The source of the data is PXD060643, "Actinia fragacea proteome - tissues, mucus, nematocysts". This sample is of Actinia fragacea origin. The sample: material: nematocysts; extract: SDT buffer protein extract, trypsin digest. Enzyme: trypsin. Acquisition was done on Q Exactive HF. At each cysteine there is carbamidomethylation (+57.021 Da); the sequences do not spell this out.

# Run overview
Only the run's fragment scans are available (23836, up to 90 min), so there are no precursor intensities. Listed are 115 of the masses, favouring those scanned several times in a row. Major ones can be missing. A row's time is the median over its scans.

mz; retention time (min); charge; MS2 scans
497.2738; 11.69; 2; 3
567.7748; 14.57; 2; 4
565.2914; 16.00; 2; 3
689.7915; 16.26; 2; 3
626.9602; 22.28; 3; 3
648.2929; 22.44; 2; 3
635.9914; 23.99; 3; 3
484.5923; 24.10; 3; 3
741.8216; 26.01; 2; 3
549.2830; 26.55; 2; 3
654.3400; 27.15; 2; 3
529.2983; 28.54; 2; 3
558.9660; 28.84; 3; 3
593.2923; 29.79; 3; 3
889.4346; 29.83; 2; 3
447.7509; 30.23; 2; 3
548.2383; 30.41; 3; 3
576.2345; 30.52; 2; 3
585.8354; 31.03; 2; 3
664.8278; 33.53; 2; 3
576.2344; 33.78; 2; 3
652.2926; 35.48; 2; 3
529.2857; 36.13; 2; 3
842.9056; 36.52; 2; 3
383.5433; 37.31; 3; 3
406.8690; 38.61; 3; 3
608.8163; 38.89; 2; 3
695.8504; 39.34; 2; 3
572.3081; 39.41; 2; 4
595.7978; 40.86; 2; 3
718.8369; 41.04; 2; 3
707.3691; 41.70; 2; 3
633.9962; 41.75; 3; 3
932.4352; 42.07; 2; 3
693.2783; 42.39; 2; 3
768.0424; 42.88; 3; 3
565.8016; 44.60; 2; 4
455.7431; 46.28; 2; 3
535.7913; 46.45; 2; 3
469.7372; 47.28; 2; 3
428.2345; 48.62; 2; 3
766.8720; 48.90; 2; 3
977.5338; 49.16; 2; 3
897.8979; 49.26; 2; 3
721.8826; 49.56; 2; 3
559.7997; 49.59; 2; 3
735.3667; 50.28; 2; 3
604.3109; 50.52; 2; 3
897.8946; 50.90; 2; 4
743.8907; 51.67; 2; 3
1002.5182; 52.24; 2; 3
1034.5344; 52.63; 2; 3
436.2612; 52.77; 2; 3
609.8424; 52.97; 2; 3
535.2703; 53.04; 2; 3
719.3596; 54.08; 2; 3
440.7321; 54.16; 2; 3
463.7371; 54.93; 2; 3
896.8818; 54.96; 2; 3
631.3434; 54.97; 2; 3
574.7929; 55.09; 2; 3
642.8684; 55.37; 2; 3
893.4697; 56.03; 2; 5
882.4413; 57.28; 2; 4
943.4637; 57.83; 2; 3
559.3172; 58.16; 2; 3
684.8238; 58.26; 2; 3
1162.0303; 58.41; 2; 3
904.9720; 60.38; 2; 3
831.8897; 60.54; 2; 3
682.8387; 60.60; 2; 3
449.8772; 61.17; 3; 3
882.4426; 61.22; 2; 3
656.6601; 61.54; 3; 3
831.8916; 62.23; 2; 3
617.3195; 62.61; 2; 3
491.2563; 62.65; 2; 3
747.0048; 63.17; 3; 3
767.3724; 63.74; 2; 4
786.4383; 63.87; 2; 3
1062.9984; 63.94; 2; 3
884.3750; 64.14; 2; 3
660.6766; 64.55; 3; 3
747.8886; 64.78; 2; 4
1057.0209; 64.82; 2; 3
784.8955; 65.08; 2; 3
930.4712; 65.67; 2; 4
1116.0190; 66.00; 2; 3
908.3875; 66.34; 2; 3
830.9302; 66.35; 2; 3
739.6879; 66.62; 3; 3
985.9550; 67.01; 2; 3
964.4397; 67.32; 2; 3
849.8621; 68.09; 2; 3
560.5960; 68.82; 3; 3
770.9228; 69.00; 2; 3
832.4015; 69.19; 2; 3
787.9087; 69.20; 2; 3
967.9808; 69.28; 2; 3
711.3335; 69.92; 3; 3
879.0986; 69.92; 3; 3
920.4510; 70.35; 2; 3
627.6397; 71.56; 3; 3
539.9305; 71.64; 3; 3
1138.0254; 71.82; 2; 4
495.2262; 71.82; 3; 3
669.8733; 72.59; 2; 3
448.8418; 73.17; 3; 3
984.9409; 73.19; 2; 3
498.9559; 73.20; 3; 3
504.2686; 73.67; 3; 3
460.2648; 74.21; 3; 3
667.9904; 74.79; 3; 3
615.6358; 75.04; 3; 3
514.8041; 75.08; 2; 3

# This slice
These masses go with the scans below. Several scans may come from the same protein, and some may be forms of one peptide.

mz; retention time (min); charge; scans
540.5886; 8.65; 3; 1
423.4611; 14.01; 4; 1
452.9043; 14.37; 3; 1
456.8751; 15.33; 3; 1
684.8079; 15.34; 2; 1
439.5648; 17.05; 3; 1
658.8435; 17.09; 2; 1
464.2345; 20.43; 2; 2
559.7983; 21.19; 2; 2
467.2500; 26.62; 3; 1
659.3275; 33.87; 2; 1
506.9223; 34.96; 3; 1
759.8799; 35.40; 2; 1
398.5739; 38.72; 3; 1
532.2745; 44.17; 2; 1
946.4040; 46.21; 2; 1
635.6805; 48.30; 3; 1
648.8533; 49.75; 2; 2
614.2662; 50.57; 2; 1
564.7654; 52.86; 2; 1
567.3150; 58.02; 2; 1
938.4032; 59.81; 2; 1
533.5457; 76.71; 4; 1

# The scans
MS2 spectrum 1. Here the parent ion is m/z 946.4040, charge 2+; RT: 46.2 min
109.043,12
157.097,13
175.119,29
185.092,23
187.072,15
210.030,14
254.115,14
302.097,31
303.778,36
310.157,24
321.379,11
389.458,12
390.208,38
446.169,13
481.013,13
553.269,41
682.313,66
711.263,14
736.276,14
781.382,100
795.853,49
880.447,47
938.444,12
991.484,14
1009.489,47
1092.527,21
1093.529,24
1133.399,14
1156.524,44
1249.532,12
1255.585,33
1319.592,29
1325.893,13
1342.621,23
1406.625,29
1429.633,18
Possible identities:
#1 ADDPSSYM(ox)EVVEYSQR (confidence 99%)
Protein: Clathrin heavy chain (LOC116303332, A0A6P8IR16, Actinia tenebrosa)
Matched peaks: [(157.097, "internal PS-CO"), (175.119, "y1"), (185.092, "internal PS"), (187.072, "b2"), (302.097, "b3"), (390.208, "y3"), (553.269, "y4"), (682.313, "y5"), (711.263, "internal PSSYM(ox)E"), (736.276, "b7"), (781.382, "y6"), (795.853, "y13^2"), (880.447, "y7"), (991.484, "y8-H2O"), (1009.489, "y8"), (1092.527, "y9-CH4SO"), (1093.529, "y9-CH4SO isotope"), (1156.524, "y9"), (1255.585, "y10-CH4SO"), (1319.592, "y10"), (1342.621, "y11-CH4SO"), (1406.625, "y11")]

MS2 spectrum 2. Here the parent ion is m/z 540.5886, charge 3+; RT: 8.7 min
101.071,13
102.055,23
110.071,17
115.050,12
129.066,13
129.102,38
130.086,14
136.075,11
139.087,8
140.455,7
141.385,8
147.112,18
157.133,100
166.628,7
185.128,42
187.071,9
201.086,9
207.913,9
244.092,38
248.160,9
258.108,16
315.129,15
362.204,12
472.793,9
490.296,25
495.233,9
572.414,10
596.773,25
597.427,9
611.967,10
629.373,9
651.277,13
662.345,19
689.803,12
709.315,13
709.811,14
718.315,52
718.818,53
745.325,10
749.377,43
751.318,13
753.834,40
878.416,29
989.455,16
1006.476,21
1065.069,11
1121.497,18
Possible identities:
#1 LAGGEADQESGDKNTK (confidence 99%)
Protein: Carboxylic ester hydrolase (LOC116299093, A0A6P8I6I9, Actinia tenebrosa)
Matched peaks: [(101.071, "Q immonium"), (102.055, "E immonium"), (115.050, "internal GG"), (129.066, "internal AG"), (129.102, "y1-H2O"), (130.086, "y1-NH3"), (147.112, "y1"), (157.133, "a2"), (185.128, "b2"), (187.071, "internal GE"), (201.086, "internal EA"), (244.092, "internal DQ"), (248.160, "y2"), (258.108, "internal QE"), (315.129, "internal ADQ"), (362.204, "y3"), (490.296, "y4"), (495.233, "y9-NH3^2"), (596.773, "y11^2"), (662.345, "y6"), (689.803, "y13^2"), (709.315, "y14-H2O^2"), (709.811, "y14-H2O^2 isotope"), (718.315, "y14^2"), (718.818, "y14^2 isotope"), (745.325, "y15-NH3^2"), (749.377, "y7"), (753.834, "y15^2"), (878.416, "y8"), (989.455, "y9-NH3"), (1006.476, "y9"), (1121.497, "y10")]

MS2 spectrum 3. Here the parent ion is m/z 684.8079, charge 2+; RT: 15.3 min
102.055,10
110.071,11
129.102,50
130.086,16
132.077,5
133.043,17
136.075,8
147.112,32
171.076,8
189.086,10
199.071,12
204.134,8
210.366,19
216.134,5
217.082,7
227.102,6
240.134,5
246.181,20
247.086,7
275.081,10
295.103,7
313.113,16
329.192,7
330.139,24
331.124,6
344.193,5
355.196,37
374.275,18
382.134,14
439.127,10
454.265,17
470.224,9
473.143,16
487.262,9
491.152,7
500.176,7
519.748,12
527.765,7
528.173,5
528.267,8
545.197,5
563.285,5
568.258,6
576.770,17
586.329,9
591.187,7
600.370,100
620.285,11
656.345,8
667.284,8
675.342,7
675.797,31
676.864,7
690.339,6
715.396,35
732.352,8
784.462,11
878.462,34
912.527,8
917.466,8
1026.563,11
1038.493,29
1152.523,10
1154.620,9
Possible identities:
#1 ESNCYDPEKVK (confidence 99%)
Protein: Clathrin heavy chain (LOC116303332, A0A6P8IR16, Actinia tenebrosa)
Matched peaks: [(102.055, "a1"), (129.102, "y1-H2O"), (130.086, "y1-NH3"), (133.043, "C(cam) immonium"), (136.075, "Y immonium"), (147.112, "y1"), (189.086, "a2"), (199.071, "b2-H2O"), (217.082, "b2"), (227.102, "internal PE"), (246.181, "y2"), (247.086, "internal NC-CO"), (275.081, "internal NC"), (313.113, "b3-H2O"), (331.124, "b3"), (355.196, "internal PEK"), (374.275, "y3"), (439.127, "internal CYD"), (454.265, "internal PEKV"), (470.224, "internal DPEK"), (473.143, "b4-H2O"), (491.152, "b4"), (519.748, "y8^2"), (568.258, "y9-NH3^2"), (576.770, "y9^2"), (600.370, "y5"), (620.285, "y10^2"), (675.797, "prec-H2O^2"), (715.396, "y6"), (878.462, "y7"), (1038.493, "y8"), (1152.523, "y9")]
Likely also present: SKQNQVVVGTPGR, charge 2, m/z 685.38; its peaks: b2 216.134, y3 329.192, b3 344.193, y5 487.262, y6 586.329, y8 784.462, y9 912.527, y10 1026.563, y11 1154.620

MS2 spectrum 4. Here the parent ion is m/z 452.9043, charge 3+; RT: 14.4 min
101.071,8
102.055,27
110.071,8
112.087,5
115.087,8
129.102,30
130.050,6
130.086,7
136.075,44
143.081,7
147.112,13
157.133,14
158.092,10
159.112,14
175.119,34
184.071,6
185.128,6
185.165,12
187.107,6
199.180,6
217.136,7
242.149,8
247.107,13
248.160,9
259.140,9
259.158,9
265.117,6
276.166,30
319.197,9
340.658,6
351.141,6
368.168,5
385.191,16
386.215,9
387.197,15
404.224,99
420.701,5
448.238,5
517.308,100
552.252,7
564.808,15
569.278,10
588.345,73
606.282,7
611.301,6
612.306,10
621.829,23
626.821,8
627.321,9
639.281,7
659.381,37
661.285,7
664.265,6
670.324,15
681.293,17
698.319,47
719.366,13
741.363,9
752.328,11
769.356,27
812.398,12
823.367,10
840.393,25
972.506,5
Possible identities:
#1 NNRPSEAALQTR (confidence 99%)
Protein: Clathrin heavy chain (LOC116303332, A0A6P8IR16, Actinia tenebrosa)
Matched peaks: [(101.071, "Q immonium"), (102.055, "E immonium"), (112.087, "R-NH3 immonium"), (115.087, "internal AA-CO"), (143.081, "internal AA"), (157.133, "internal AL-CO"), (158.092, "y1-NH3"), (175.119, "y1"), (185.128, "internal AL"), (242.149, "internal LQ"), (259.140, "y2-NH3"), (259.158, "y4^2"), (276.166, "y2"), (340.658, "b6-H2O^2"), (368.168, "b3-NH3"), (385.191, "b3"), (386.215, "y3-H2O"), (387.197, "y3-NH3"), (404.224, "y3"), (420.701, "b8^2"), (517.308, "y4"), (552.252, "b5-NH3"), (564.808, "y10^2"), (569.278, "b5"), (588.345, "y5"), (621.829, "y11^2"), (659.381, "y6"), (670.324, "a6"), (681.293, "b6-NH3"), (698.319, "b6"), (741.363, "a7"), (752.328, "b7-NH3"), (769.356, "b7"), (812.398, "a8"), (823.367, "b8-NH3"), (840.393, "b8"), (972.506, "y9")]

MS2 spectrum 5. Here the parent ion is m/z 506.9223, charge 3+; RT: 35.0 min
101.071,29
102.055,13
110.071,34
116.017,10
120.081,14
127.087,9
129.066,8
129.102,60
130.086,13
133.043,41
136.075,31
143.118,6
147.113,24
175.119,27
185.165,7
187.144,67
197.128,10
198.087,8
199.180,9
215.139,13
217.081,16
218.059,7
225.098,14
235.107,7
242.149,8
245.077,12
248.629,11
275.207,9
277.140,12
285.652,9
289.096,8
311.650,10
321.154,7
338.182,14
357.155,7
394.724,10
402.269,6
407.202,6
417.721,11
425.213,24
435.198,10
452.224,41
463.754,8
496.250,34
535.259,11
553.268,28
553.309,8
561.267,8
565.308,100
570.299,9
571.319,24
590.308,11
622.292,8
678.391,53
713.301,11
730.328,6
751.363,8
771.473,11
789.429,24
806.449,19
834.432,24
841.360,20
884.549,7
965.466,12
Possible identities:
#1 HSSLAGCQIINYR (confidence 99%)
Protein: Clathrin heavy chain (LOC116303332, A0A6P8IR16, Actinia tenebrosa)
Matched peaks: [(101.071, "Q immonium"), (110.071, "H immonium"), (129.066, "internal AG"), (133.043, "C(cam) immonium"), (136.075, "Y immonium"), (175.119, "y1"), (218.059, "internal GC"), (225.098, "b2"), (242.149, "internal QI"), (248.629, "b5^2"), (277.140, "b6^2"), (289.096, "internal CQ"), (321.154, "y2-NH3"), (338.182, "y2"), (357.155, "b7^2"), (407.202, "b4-H2O"), (425.213, "b4"), (435.198, "y3-NH3"), (452.224, "y3"), (496.250, "b5"), (535.259, "b6-H2O"), (553.268, "b6"), (565.308, "y4"), (678.391, "y5"), (713.301, "b7"), (789.429, "y6-NH3"), (806.449, "y6"), (841.360, "b8")]

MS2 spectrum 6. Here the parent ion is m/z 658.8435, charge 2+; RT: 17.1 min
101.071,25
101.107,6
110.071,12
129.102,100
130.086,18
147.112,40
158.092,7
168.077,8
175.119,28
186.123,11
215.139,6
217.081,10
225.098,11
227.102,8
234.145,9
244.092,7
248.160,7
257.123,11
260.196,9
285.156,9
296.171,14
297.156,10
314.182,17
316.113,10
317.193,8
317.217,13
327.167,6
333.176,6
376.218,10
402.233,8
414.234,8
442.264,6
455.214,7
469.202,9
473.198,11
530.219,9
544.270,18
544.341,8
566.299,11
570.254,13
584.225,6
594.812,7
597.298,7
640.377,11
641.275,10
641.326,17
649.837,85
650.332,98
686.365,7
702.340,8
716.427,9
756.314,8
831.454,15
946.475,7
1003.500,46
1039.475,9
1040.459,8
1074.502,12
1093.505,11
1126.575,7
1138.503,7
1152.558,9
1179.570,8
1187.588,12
Possible identities:
#1 QGKGDDTALNGIK (confidence 99%)
Protein: Vitelline membrane outer layer protein 1-like isoform X1 (LOC116292775, A0A6P8HHY5, Actinia tenebrosa)
Matched peaks: [(101.071, "a1"), (101.107, "K immonium"), (129.102, "y1-H2O"), (130.086, "y1-NH3"), (147.112, "y1"), (158.092, "a2"), (168.077, "b2-H2O"), (186.123, "internal GK"), (217.081, "internal DT"), (260.196, "y2"), (285.156, "internal LNG"), (296.171, "b3-H2O"), (297.156, "b3-NH3"), (314.182, "b3"), (317.217, "y3"), (414.234, "y4-NH3"), (469.202, "b5-NH3"), (544.341, "y5"), (566.299, "y11^2"), (584.225, "b6-NH3"), (594.812, "y12^2"), (649.837, "prec-H2O^2"), (650.332, "prec-NH3^2"), (716.427, "y7"), (756.314, "b8-NH3"), (831.454, "y8"), (946.475, "y9"), (1003.500, "y10"), (1039.475, "b11-H2O"), (1040.459, "b11-NH3"), (1152.558, "b12-H2O")]

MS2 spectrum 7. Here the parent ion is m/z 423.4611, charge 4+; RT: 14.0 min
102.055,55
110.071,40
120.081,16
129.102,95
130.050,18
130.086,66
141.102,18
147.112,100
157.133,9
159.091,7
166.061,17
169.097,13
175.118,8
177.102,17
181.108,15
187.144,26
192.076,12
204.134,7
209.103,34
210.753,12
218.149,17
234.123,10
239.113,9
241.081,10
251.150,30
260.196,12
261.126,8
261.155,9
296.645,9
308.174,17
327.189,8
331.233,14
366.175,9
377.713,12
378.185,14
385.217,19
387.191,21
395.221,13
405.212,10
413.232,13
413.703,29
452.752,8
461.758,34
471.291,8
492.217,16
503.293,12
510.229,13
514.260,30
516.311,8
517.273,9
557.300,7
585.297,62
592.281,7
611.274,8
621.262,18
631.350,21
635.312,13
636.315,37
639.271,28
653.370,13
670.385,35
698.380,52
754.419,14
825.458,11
Possible identities:
#1 IHDGSEEPATHNALAK as its M+1 isotope (confidence 99%)
Protein: Clathrin heavy chain (LOC116303332, A0A6P8IR16, Actinia tenebrosa)
Matched peaks: [(102.055, "E immonium"), (110.071, "H immonium"), (129.102, "y1-H2O"), (130.086, "y1-NH3"), (147.112, "y1"), (218.149, "y2"), (251.150, "b2"), (308.174, "y9^3"), (327.189, "y6^2"), (331.233, "y3"), (366.175, "b3"), (377.713, "y7^2"), (413.232, "y8^2"), (452.752, "y9-H2O^2"), (461.758, "y9^2"), (492.217, "b5-H2O"), (510.229, "b5"), (516.311, "y5"), (517.273, "y10-H2O^2"), (592.281, "internal PATHNA"), (611.274, "a6"), (621.262, "b6-H2O"), (639.271, "b6"), (653.370, "y6"), (754.419, "y7"), (825.458, "y8")]

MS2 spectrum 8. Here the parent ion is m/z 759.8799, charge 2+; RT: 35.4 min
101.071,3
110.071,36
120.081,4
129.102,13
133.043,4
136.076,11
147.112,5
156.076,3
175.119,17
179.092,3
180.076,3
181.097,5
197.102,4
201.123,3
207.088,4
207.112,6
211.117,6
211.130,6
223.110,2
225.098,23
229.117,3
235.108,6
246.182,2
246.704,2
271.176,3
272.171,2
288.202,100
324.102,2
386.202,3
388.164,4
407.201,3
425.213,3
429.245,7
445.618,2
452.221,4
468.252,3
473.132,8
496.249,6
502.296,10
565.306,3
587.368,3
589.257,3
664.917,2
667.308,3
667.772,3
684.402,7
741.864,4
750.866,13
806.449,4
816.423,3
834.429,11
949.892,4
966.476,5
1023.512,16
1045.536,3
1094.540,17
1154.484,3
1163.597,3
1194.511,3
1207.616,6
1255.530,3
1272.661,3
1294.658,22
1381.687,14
The same neutral mass as scan 5, in a different charge state and at about the same time. Shared peaks include scan 5's b2, b4, b5, y1, y3, y4 and y6.
Possible identities:
#1 HSSLAGCQIINYR (confidence 99%)
Protein: Clathrin heavy chain (LOC116303332, A0A6P8IR16, Actinia tenebrosa)
Matched peaks: [(101.071, "Q immonium"), (110.071, "H immonium"), (133.043, "C(cam) immonium"), (136.076, "Y immonium"), (175.119, "y1"), (197.102, "a2"), (201.123, "internal SL"), (207.088, "b2-H2O"), (225.098, "b2"), (407.201, "b4-H2O"), (425.213, "b4"), (452.221, "y3"), (468.252, "a5"), (496.249, "b5"), (565.306, "y4"), (750.866, "prec-H2O^2"), (806.449, "y6"), (966.476, "y7"), (1023.512, "y8"), (1094.540, "y9"), (1207.616, "y10"), (1294.658, "y11"), (1381.687, "y12")]

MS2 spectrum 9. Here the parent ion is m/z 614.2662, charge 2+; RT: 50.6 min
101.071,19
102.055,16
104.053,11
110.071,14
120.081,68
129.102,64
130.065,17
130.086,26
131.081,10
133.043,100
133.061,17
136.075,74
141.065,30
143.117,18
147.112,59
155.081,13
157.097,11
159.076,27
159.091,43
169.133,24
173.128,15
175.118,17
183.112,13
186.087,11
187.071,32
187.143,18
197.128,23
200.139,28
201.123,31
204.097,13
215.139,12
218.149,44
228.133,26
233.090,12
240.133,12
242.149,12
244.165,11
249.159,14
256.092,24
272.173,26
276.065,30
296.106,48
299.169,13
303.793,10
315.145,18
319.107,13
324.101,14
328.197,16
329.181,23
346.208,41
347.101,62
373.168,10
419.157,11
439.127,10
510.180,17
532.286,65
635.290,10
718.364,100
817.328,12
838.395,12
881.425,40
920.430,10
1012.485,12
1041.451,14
Possible identities:
#1 ADCYWWQAK (confidence 99%)
Protein: Peripheral plasma membrane protein CASK-like (LOC116295316, A0A6P8I282, Actinia tenebrosa)
Matched peaks: [(101.071, "Q immonium"), (129.102, "y1-H2O"), (130.086, "y1-NH3"), (133.043, "C(cam) immonium"), (136.075, "Y immonium"), (147.112, "y1"), (159.076, "a2"), (159.091, "W immonium"), (187.071, "b2"), (200.139, "y2-H2O"), (201.123, "y2-NH3"), (218.149, "y2"), (276.065, "internal DC"), (296.106, "internal CY-CO"), (315.145, "internal WQ"), (319.107, "a3"), (324.101, "internal CY"), (328.197, "y3-H2O"), (329.181, "y3-NH3"), (346.208, "y3"), (347.101, "b3"), (439.127, "internal DCY"), (510.180, "internal CYW"), (532.286, "y4"), (718.364, "y5"), (881.425, "y6"), (1041.451, "y7")]

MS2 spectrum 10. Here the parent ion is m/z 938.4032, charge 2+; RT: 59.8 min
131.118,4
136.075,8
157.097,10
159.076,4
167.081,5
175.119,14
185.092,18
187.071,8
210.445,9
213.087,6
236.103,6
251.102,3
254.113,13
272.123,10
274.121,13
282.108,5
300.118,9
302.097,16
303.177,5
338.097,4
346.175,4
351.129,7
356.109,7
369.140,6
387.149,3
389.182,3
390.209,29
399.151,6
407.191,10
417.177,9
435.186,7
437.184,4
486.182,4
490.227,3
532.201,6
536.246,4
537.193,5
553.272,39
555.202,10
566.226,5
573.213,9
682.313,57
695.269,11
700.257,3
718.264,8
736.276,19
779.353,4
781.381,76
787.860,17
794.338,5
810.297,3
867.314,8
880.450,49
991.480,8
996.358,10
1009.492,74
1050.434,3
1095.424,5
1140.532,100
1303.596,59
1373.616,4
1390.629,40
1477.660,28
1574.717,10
Against scan 1, the neutral mass is about 16.00 Da lighter. Recurring here: scan 1's b7, y1, y3, y4, y5, y6, y7 and y8. Shifted by that mass, divided by the ion's charge: scan 1's y9 to 1140.532, y10 to 1303.596, y11 to 1390.629, y13^2 to 787.860.
Possible identities:
#1 ADDPSSYMEVVEYSQR (confidence 99%)
Protein: Clathrin heavy chain (LOC116303332, A0A6P8IR16, Actinia tenebrosa)
Matched peaks: [(136.075, "Y immonium"), (157.097, "internal PS-CO"), (159.076, "a2"), (167.081, "internal PS-H2O"), (175.119, "y1"), (185.092, "internal PS"), (187.071, "b2"), (213.087, "internal DP"), (251.102, "internal SY"), (254.113, "internal PSS-H2O"), (272.123, "internal PSS"), (282.108, "internal DPS-H2O"), (300.118, "internal DPS"), (302.097, "b3"), (303.177, "y2"), (387.149, "internal DPSS"), (390.209, "y3"), (399.151, "b4"), (435.186, "internal PSSY"), (486.182, "b5"), (536.246, "y4-NH3"), (553.272, "y4"), (555.202, "b6-H2O"), (566.226, "internal PSSYM"), (573.213, "b6"), (682.313, "y5"), (695.269, "internal PSSYME"), (718.264, "b7-H2O"), (736.276, "b7"), (779.353, "y13-NH3^2"), (781.381, "y6"), (787.860, "y13^2"), (867.314, "b8"), (880.450, "y7"), (991.480, "y8-H2O"), (996.358, "b9"), (1009.492, "y8"), (1095.424, "b10"), (1140.532, "y9"), (1303.596, "y10"), (1390.629, "y11"), (1477.660, "y12"), (1574.717, "y13")]

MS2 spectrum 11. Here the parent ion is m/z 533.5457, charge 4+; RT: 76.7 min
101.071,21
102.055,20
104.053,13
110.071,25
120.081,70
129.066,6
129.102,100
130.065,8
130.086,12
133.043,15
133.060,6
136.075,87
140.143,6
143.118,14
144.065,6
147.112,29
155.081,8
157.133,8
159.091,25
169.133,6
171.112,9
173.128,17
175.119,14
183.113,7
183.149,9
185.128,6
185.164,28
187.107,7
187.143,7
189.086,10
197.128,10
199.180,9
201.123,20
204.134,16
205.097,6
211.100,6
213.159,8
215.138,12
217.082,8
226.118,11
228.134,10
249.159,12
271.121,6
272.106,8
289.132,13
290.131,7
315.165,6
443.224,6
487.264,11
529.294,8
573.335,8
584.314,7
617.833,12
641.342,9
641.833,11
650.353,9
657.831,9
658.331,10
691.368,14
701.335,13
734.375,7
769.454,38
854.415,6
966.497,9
Possible identities:
#1 LNKFESLELCKPVLQQGK (confidence 90%)
Protein: Clathrin heavy chain (LOC116303332, A0A6P8IR16, Actinia tenebrosa)
Matched peaks: [(101.071, "Q immonium"), (102.055, "E immonium"), (120.081, "F immonium"), (129.102, "y1-H2O"), (130.086, "y1-NH3"), (133.043, "C(cam) immonium"), (147.112, "y1"), (187.107, "y2-NH3"), (204.134, "y2"), (228.134, "b2"), (315.165, "y3-NH3"), (443.224, "y4-NH3"), (529.294, "y9^2"), (573.335, "y5"), (650.353, "y11^2"), (769.454, "y7")]

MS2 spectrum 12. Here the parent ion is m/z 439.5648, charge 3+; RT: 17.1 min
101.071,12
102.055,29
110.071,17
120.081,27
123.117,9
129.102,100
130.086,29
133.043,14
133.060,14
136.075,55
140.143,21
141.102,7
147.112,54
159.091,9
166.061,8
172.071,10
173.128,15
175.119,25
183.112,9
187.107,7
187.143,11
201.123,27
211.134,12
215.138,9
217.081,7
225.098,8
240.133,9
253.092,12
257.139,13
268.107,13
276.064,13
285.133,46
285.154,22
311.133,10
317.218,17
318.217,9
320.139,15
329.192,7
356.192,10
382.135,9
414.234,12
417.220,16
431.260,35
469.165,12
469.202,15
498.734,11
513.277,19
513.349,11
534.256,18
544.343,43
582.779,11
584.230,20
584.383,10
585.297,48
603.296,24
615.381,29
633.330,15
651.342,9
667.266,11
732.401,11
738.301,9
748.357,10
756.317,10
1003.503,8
The same neutral mass as scan 6, at another charge and at about the same time. Shared peaks include that scan's y1, y3, y5 and y10.
Possible identities:
#1 QGKGDDTALNGIK (confidence 99%)
Protein: Vitelline membrane outer layer protein 1-like isoform X1 (LOC116292775, A0A6P8HHY5, Actinia tenebrosa)
Matched peaks: [(101.071, "a1"), (129.102, "y1-H2O"), (130.086, "y1-NH3"), (147.112, "y1"), (285.154, "internal LNG"), (317.218, "y3"), (356.192, "internal ALNG"), (414.234, "y4-NH3"), (431.260, "y4"), (469.202, "b5-NH3"), (544.343, "y5"), (584.230, "b6-NH3"), (615.381, "y6"), (756.317, "b8-NH3"), (1003.503, "y10")]

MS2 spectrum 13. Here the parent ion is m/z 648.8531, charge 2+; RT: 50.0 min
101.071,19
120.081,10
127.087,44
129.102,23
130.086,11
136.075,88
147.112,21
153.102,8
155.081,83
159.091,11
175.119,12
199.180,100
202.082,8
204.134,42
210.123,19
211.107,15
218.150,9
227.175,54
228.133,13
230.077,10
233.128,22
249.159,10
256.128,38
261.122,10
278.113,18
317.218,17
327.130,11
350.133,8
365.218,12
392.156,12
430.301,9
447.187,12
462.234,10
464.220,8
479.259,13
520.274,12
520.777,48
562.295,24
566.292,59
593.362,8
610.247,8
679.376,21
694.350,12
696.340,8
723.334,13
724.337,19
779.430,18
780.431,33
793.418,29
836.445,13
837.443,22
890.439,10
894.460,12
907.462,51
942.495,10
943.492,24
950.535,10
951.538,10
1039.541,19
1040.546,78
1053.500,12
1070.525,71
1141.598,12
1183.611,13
Possible identities:
#1 ILYNNISNFAK (confidence 99%)
Protein: Clathrin heavy chain (LOC116303332, A0A6P8IR16, Actinia tenebrosa)
Matched peaks: [(120.081, "F immonium"), (129.102, "y1-H2O"), (130.086, "y1-NH3"), (136.075, "Y immonium"), (147.112, "y1"), (199.180, "a2"), (218.150, "y2"), (227.175, "b2"), (365.218, "y3"), (392.156, "internal YNN"), (462.234, "y4-NH3"), (479.259, "y4"), (566.292, "y5"), (679.376, "y6"), (793.418, "y7"), (890.439, "y8-NH3"), (907.462, "y8"), (1053.500, "y9-NH3"), (1070.525, "y9"), (1183.611, "y10")]

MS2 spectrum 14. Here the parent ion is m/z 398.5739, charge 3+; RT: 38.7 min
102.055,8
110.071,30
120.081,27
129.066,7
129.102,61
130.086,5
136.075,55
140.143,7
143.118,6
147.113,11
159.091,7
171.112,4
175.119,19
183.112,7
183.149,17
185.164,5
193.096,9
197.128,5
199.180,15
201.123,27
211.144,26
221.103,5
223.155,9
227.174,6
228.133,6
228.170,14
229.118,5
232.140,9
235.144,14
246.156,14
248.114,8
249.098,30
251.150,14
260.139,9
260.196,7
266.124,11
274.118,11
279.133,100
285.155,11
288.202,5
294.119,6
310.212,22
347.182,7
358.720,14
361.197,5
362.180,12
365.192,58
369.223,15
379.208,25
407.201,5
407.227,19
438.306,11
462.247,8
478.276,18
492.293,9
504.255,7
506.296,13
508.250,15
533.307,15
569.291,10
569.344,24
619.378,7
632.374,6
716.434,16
Possible identities:
#1 VQHLPLVKPY (confidence 99%)
Protein: Clathrin heavy chain (LOC116303332, A0A6P8IR16, Actinia tenebrosa)
Matched peaks: [(110.071, "H immonium"), (136.075, "Y immonium"), (228.133, "b2"), (279.133, "y2"), (310.212, "internal PLV"), (347.182, "b3-H2O"), (358.720, "y6^2"), (365.192, "b3"), (379.208, "internal QHL"), (407.227, "y3"), (438.306, "internal PLVK"), (478.276, "b4"), (506.296, "y4"), (619.378, "y5"), (716.434, "y6")]

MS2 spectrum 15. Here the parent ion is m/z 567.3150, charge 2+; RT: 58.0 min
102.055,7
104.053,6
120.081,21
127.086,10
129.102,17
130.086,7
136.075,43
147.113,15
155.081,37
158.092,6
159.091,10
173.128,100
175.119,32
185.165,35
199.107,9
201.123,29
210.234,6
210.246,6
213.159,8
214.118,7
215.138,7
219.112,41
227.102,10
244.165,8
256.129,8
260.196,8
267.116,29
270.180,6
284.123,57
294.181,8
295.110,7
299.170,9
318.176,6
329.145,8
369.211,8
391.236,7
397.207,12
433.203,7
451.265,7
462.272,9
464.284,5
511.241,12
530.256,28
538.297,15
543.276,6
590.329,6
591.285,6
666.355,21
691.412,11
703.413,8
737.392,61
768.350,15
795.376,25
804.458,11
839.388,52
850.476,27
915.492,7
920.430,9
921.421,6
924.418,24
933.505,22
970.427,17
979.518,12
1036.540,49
Possible identities:
#1 SIETLQAMLK (confidence 99%)
Protein: Peripheral plasma membrane protein CASK-like (LOC116295316, A0A6P8I282, Actinia tenebrosa)
Matched peaks: [(102.055, "E immonium"), (104.053, "M immonium"), (129.102, "y1-H2O"), (130.086, "y1-NH3"), (147.113, "y1"), (173.128, "a2"), (201.123, "b2"), (260.196, "y2"), (391.236, "y3"), (462.272, "y4"), (590.329, "y5"), (703.413, "y6"), (804.458, "y7"), (915.492, "y8-H2O"), (933.505, "y8")]

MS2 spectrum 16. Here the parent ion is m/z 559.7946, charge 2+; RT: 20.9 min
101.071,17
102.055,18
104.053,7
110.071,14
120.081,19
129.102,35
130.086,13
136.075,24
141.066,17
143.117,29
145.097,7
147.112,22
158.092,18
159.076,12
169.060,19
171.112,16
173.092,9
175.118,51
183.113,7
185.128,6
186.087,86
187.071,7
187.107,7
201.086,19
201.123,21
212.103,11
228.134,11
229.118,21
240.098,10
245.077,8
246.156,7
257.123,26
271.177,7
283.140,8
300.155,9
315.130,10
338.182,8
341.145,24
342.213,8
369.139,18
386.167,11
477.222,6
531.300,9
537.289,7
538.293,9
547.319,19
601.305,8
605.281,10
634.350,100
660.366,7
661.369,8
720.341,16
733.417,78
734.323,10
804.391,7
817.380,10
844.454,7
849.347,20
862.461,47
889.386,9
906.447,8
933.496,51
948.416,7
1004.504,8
Possible identities:
#1 ANAEVSSTLAR (confidence 99%)
Protein: Uncharacterized protein LOC116288826 (LOC116288826, A0A6P8H7R8, Actinia tenebrosa)
Matched peaks: [(102.055, "E immonium"), (158.092, "a2"), (169.060, "b2-NH3"), (173.092, "internal AE-CO"), (175.118, "y1"), (185.128, "internal LA"), (186.087, "b2"), (187.107, "internal VS"), (201.086, "internal AE"), (201.123, "internal EV-CO"), (229.118, "internal EV"), (240.098, "b3-NH3"), (246.156, "y2"), (257.123, "b3"), (300.155, "internal AEV"), (315.130, "internal NAE"), (342.213, "y3-NH3"), (369.139, "b4-NH3"), (386.167, "b4"), (547.319, "y5"), (634.350, "y6"), (733.417, "y7"), (844.454, "y8-H2O"), (862.461, "y8"), (933.496, "y9")]

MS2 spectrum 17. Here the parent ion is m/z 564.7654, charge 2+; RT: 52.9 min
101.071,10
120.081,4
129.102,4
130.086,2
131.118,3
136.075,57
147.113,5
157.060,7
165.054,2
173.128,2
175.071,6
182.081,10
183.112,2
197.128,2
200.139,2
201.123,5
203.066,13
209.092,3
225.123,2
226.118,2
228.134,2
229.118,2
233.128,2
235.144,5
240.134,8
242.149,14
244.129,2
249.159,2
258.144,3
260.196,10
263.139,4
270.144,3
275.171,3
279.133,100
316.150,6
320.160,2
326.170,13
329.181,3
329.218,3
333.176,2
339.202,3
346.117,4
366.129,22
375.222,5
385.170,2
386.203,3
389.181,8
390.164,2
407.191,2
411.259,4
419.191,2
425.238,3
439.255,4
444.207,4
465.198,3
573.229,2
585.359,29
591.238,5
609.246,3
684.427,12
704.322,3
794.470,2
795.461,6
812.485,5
Possible identities:
#1 SDYVGSIQPY (confidence 99%)
Protein: Vitelline membrane outer layer protein 1-like isoform X1 (LOC116292775, A0A6P8HHY5, Actinia tenebrosa)
Matched peaks: [(101.071, "Q immonium"), (136.075, "Y immonium"), (173.128, "internal SI-CO"), (175.071, "a2"), (182.081, "y1"), (183.112, "internal SI-H2O"), (201.123, "internal SI"), (203.066, "b2"), (226.118, "internal QP"), (235.144, "internal YV-CO"), (240.134, "internal GSI-H2O"), (242.149, "internal IQ"), (244.129, "internal VGS"), (258.144, "internal GSI"), (263.139, "internal YV"), (279.133, "y2"), (320.160, "internal YVG"), (329.181, "internal SIQ"), (339.202, "internal IQP"), (366.129, "b3"), (386.203, "internal GSIQ"), (389.181, "y3-H2O"), (390.164, "y3-NH3"), (407.191, "y3"), (465.198, "b4"), (591.238, "b6-H2O"), (609.246, "b6"), (704.322, "b7-H2O")]

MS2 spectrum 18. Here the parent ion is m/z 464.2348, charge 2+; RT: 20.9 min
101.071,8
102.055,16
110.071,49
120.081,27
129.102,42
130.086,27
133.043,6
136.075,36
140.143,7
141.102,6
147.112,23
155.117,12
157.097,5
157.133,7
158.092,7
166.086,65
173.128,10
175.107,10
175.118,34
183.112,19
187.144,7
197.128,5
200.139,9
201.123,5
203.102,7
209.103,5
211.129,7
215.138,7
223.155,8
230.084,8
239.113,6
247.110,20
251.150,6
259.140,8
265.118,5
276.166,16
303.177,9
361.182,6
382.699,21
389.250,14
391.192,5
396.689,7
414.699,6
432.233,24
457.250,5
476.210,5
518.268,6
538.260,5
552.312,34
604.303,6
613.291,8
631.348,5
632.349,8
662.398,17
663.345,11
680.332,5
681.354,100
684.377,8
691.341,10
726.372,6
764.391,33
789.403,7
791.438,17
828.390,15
Possible identities:
#1 VM(ox)EYITR (confidence 99%)
Protein: Clathrin heavy chain (LOC116303332, A0A6P8IR16, Actinia tenebrosa)
Matched peaks: [(102.055, "E immonium"), (136.075, "Y immonium"), (158.092, "y1-NH3"), (175.118, "y1"), (183.112, "b2-CH4SO"), (247.110, "b2"), (259.140, "y2-NH3"), (276.166, "y2"), (382.699, "y6-CH4SO^2"), (389.250, "y3"), (414.699, "y6^2"), (432.233, "prec-CH4SO^2"), (552.312, "y4"), (663.345, "y5-H2O"), (681.354, "y5"), (764.391, "y6-CH4SO"), (828.390, "y6")]

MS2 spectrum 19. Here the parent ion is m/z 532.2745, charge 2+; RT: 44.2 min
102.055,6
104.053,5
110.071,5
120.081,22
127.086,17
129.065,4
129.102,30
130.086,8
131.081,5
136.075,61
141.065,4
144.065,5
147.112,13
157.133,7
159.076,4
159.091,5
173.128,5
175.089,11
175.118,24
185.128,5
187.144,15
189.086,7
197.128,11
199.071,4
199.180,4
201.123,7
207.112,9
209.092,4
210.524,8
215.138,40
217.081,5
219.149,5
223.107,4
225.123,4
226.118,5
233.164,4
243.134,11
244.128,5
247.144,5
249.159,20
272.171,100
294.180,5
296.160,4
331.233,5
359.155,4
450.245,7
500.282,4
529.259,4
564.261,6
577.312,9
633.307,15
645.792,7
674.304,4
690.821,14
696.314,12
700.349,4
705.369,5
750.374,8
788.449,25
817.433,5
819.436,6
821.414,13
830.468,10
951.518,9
Possible identities:
#1 ELASYLDPR (confidence 99%)
Protein: 45 kDa calcium-binding protein (LOC116293899, A0A6P8HX42, Actinia tenebrosa)
Matched peaks: [(102.055, "a1"), (136.075, "Y immonium"), (175.118, "y1"), (215.138, "a2"), (225.123, "b2-H2O"), (243.134, "b2"), (272.171, "y2"), (296.160, "b3-H2O"), (500.282, "y4"), (564.261, "b5"), (750.374, "y6"), (821.414, "y7")]

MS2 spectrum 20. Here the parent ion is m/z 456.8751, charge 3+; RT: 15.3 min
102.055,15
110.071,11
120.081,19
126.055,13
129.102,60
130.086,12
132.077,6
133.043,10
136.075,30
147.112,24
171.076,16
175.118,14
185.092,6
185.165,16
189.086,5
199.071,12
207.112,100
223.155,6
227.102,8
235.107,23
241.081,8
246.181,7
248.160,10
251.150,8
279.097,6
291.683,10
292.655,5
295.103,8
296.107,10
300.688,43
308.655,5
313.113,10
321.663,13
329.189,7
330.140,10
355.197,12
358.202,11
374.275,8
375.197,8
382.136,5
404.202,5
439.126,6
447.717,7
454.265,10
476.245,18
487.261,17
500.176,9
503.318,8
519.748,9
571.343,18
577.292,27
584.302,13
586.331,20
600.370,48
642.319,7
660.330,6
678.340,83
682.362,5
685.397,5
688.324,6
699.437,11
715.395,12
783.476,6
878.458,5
Same neutral mass as scan 3, at another charge and at about the same time. Shared peaks include scan 3's y1, y2, y3, y5, y6, y7 and y8^2.
Possible identities:
#1 ESNCYDPEKVK (confidence 99%)
Protein: Clathrin heavy chain (LOC116303332, A0A6P8IR16, Actinia tenebrosa)
Matched peaks: [(102.055, "a1"), (129.102, "y1-H2O"), (130.086, "y1-NH3"), (133.043, "C(cam) immonium"), (136.075, "Y immonium"), (147.112, "y1"), (189.086, "a2"), (199.071, "b2-H2O"), (246.181, "y2"), (291.683, "y5-H2O^2"), (300.688, "y5^2"), (313.113, "b3-H2O"), (355.197, "internal PEK"), (358.202, "y6^2"), (374.275, "y3"), (439.126, "internal CYD"), (454.265, "internal PEKV"), (503.318, "y4"), (519.748, "y8^2"), (600.370, "y5"), (715.395, "y6"), (878.458, "y7")]

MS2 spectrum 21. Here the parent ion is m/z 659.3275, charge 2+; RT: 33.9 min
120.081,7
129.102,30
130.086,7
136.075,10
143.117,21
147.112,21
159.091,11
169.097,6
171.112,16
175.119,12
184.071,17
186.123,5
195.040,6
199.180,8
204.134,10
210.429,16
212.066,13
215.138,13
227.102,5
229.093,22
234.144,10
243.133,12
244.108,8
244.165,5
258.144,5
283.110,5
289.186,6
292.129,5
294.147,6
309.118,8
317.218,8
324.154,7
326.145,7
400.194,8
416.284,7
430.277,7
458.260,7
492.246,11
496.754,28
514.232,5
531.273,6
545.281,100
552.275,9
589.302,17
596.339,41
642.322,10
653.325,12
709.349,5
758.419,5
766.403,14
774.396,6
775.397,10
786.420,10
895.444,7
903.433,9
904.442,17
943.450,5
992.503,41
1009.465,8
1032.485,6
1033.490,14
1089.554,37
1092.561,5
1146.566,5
Possible identities:
#1 NNPPELTGNFSK (confidence 99%)
Protein: non-specific serine/threonine protein kinase (LOC116289965, A0A6P8H8N5, Actinia tenebrosa)
Matched peaks: [(120.081, "F immonium"), (129.102, "y1-H2O"), (130.086, "y1-NH3"), (147.112, "y1"), (212.066, "b2-NH3"), (215.138, "internal LT"), (227.102, "internal PE"), (229.093, "b2"), (234.144, "y2"), (243.133, "internal EL"), (309.118, "b3-NH3"), (324.154, "internal PPE"), (326.145, "b3"), (496.754, "y9^2"), (545.281, "y10^2"), (552.275, "y5"), (653.325, "y6"), (766.403, "y7"), (895.444, "y8"), (992.503, "y9"), (1089.554, "y10")]

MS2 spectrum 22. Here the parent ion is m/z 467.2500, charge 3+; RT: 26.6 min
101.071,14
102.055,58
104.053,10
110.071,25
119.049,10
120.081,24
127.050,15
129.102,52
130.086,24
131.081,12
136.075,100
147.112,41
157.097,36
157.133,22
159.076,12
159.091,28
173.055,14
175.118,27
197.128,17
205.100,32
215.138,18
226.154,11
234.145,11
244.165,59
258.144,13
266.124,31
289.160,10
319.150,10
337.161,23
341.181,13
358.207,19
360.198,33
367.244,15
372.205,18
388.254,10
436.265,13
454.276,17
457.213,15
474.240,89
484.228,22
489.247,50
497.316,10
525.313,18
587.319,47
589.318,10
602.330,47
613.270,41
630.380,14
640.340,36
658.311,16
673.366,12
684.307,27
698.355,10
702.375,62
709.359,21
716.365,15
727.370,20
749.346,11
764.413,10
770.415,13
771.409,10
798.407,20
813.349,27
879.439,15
Possible identities:
#1 RPISADSAIMNPK (confidence 99%)
Protein: Clathrin heavy chain (LOC116303332, A0A6P8IR16, Actinia tenebrosa)
Matched peaks: [(104.053, "M immonium"), (129.102, "y1-H2O"), (130.086, "y1-NH3"), (147.112, "y1"), (175.118, "b3-H2O^2"), (226.154, "y2-H2O"), (244.165, "y2"), (341.181, "y3-NH3"), (358.207, "y3"), (367.244, "b3"), (436.265, "b4-H2O"), (454.276, "b4"), (489.247, "y4"), (497.316, "a5"), (525.313, "b5"), (602.330, "y5"), (640.340, "b6"), (673.366, "y6"), (709.359, "b7-H2O"), (727.370, "b7"), (770.415, "a8"), (798.407, "b8")]
Likely also present: HQAFEAELNANR, charge 3, m/z 467.23; its peaks: b2 266.124, y2 289.160, b3 337.161, y3 360.198, y4 474.240, b4 484.228, b5 613.270, b6 684.307, y6 716.365, b7 813.349

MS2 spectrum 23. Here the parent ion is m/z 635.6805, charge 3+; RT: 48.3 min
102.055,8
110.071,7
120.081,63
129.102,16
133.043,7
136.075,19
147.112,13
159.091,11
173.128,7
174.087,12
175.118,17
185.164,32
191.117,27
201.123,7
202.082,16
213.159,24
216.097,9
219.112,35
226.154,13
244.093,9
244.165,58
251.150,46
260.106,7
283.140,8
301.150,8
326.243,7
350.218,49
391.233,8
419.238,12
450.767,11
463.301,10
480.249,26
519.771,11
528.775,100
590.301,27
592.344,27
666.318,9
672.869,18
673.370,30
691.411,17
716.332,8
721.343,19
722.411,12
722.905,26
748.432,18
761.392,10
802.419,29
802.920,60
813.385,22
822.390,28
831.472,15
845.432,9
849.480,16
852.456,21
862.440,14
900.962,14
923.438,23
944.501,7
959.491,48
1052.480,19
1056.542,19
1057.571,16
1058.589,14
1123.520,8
Possible identities:
#1 LHVIEVGTPPTGNQAFPK (confidence 99%)
Protein: Clathrin heavy chain (LOC116303332, A0A6P8IR16, Actinia tenebrosa)
Matched peaks: [(102.055, "E immonium"), (110.071, "H immonium"), (120.081, "F immonium"), (129.102, "y1-H2O"), (147.112, "y1"), (185.164, "internal VI-CO"), (191.117, "internal AF-CO"), (213.159, "internal VI"), (219.112, "internal AF"), (226.154, "y2-H2O"), (244.165, "y2"), (251.150, "b2"), (350.218, "b3"), (391.233, "y3"), (463.301, "b4"), (480.249, "y9^2"), (519.771, "y10-H2O^2"), (528.775, "y10^2"), (592.344, "b5"), (691.411, "b6"), (748.432, "b7"), (761.392, "y7"), (831.472, "b8-H2O"), (849.480, "b8"), (862.440, "y8"), (959.491, "y9"), (1056.542, "y10")]

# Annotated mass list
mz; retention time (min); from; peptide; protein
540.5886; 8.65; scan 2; LAGGEADQESGDKNTK; Carboxylic ester hydrolase (A0A6P8I6I9)
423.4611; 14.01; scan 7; IHDGSEEPATHNALAK as its M+1 isotope; Clathrin heavy chain (A0A6P8IR16)
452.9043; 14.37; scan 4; NNRPSEAALQTR; Clathrin heavy chain (A0A6P8IR16)
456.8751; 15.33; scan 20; ESNCYDPEKVK; Clathrin heavy chain (A0A6P8IR16)
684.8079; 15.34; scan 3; ESNCYDPEKVK; Clathrin heavy chain (A0A6P8IR16)
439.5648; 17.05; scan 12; QGKGDDTALNGIK; Vitelline membrane outer layer protein 1-like isoform X1 (A0A6P8HHY5)
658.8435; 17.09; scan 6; QGKGDDTALNGIK; Vitelline membrane outer layer protein 1-like isoform X1 (A0A6P8HHY5)
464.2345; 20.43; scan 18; VM(ox)EYITR; Clathrin heavy chain (A0A6P8IR16)
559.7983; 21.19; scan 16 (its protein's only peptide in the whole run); ANAEVSSTLAR; Uncharacterized protein LOC116288826 (A0A6P8H7R8) (rests on one peptide)
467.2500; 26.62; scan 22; RPISADSAIMNPK; Clathrin heavy chain (A0A6P8IR16)
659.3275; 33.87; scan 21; NNPPELTGNFSK; non-specific serine/threonine protein kinase (A0A6P8H8N5)
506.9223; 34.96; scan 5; HSSLAGCQIINYR; Clathrin heavy chain (A0A6P8IR16)
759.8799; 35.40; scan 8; HSSLAGCQIINYR; Clathrin heavy chain (A0A6P8IR16)
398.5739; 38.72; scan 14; VQHLPLVKPY; Clathrin heavy chain (A0A6P8IR16)
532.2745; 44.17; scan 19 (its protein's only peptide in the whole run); ELASYLDPR; 45 kDa calcium-binding protein (A0A6P8HX42) (rests on one peptide)
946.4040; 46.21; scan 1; ADDPSSYM(ox)EVVEYSQR; Clathrin heavy chain (A0A6P8IR16)
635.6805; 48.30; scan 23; LHVIEVGTPPTGNQAFPK; Clathrin heavy chain (A0A6P8IR16)
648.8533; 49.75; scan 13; ILYNNISNFAK; Clathrin heavy chain (A0A6P8IR16)
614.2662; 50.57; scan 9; ADCYWWQAK; Peripheral plasma membrane protein CASK-like (A0A6P8I282)
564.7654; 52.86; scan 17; SDYVGSIQPY; Vitelline membrane outer layer protein 1-like isoform X1 (A0A6P8HHY5)
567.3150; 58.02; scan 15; SIETLQAMLK; Peripheral plasma membrane protein CASK-like (A0A6P8I282)
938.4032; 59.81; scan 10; ADDPSSYMEVVEYSQR; Clathrin heavy chain (A0A6P8IR16)
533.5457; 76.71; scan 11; LNKFESLELCKPVLQQGK; Clathrin heavy chain (A0A6P8IR16)

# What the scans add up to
- Scans 1, 3, 4, 5, 7, 8, 10, 11, 13, 14, 18, 20, 22 and 23: 11 peptides of Clathrin heavy chain (LOC116303332, A0A6P8IR16, Actinia tenebrosa). These scans cover residues 64-76, 145-157, 228-245, 427-444, 573-584, 751-761, 867-882, 1041-1047, 1132-1147, 1217-1227 and 1443-1452 of its 1675 residues.
- Scans 6, 12 and 17: 2 peptides of Vitelline membrane outer layer protein 1-like isoform X1 (LOC116292775, A0A6P8HHY5, Actinia tenebrosa). These scans cover residues 25-34 and 65-77 of its 210 residues.
- Scans 9 and 15: 2 peptides of Peripheral plasma membrane protein CASK-like (LOC116295316, A0A6P8I282, Actinia tenebrosa). These scans cover residues 543-552 and 612-620 of its 902 residues.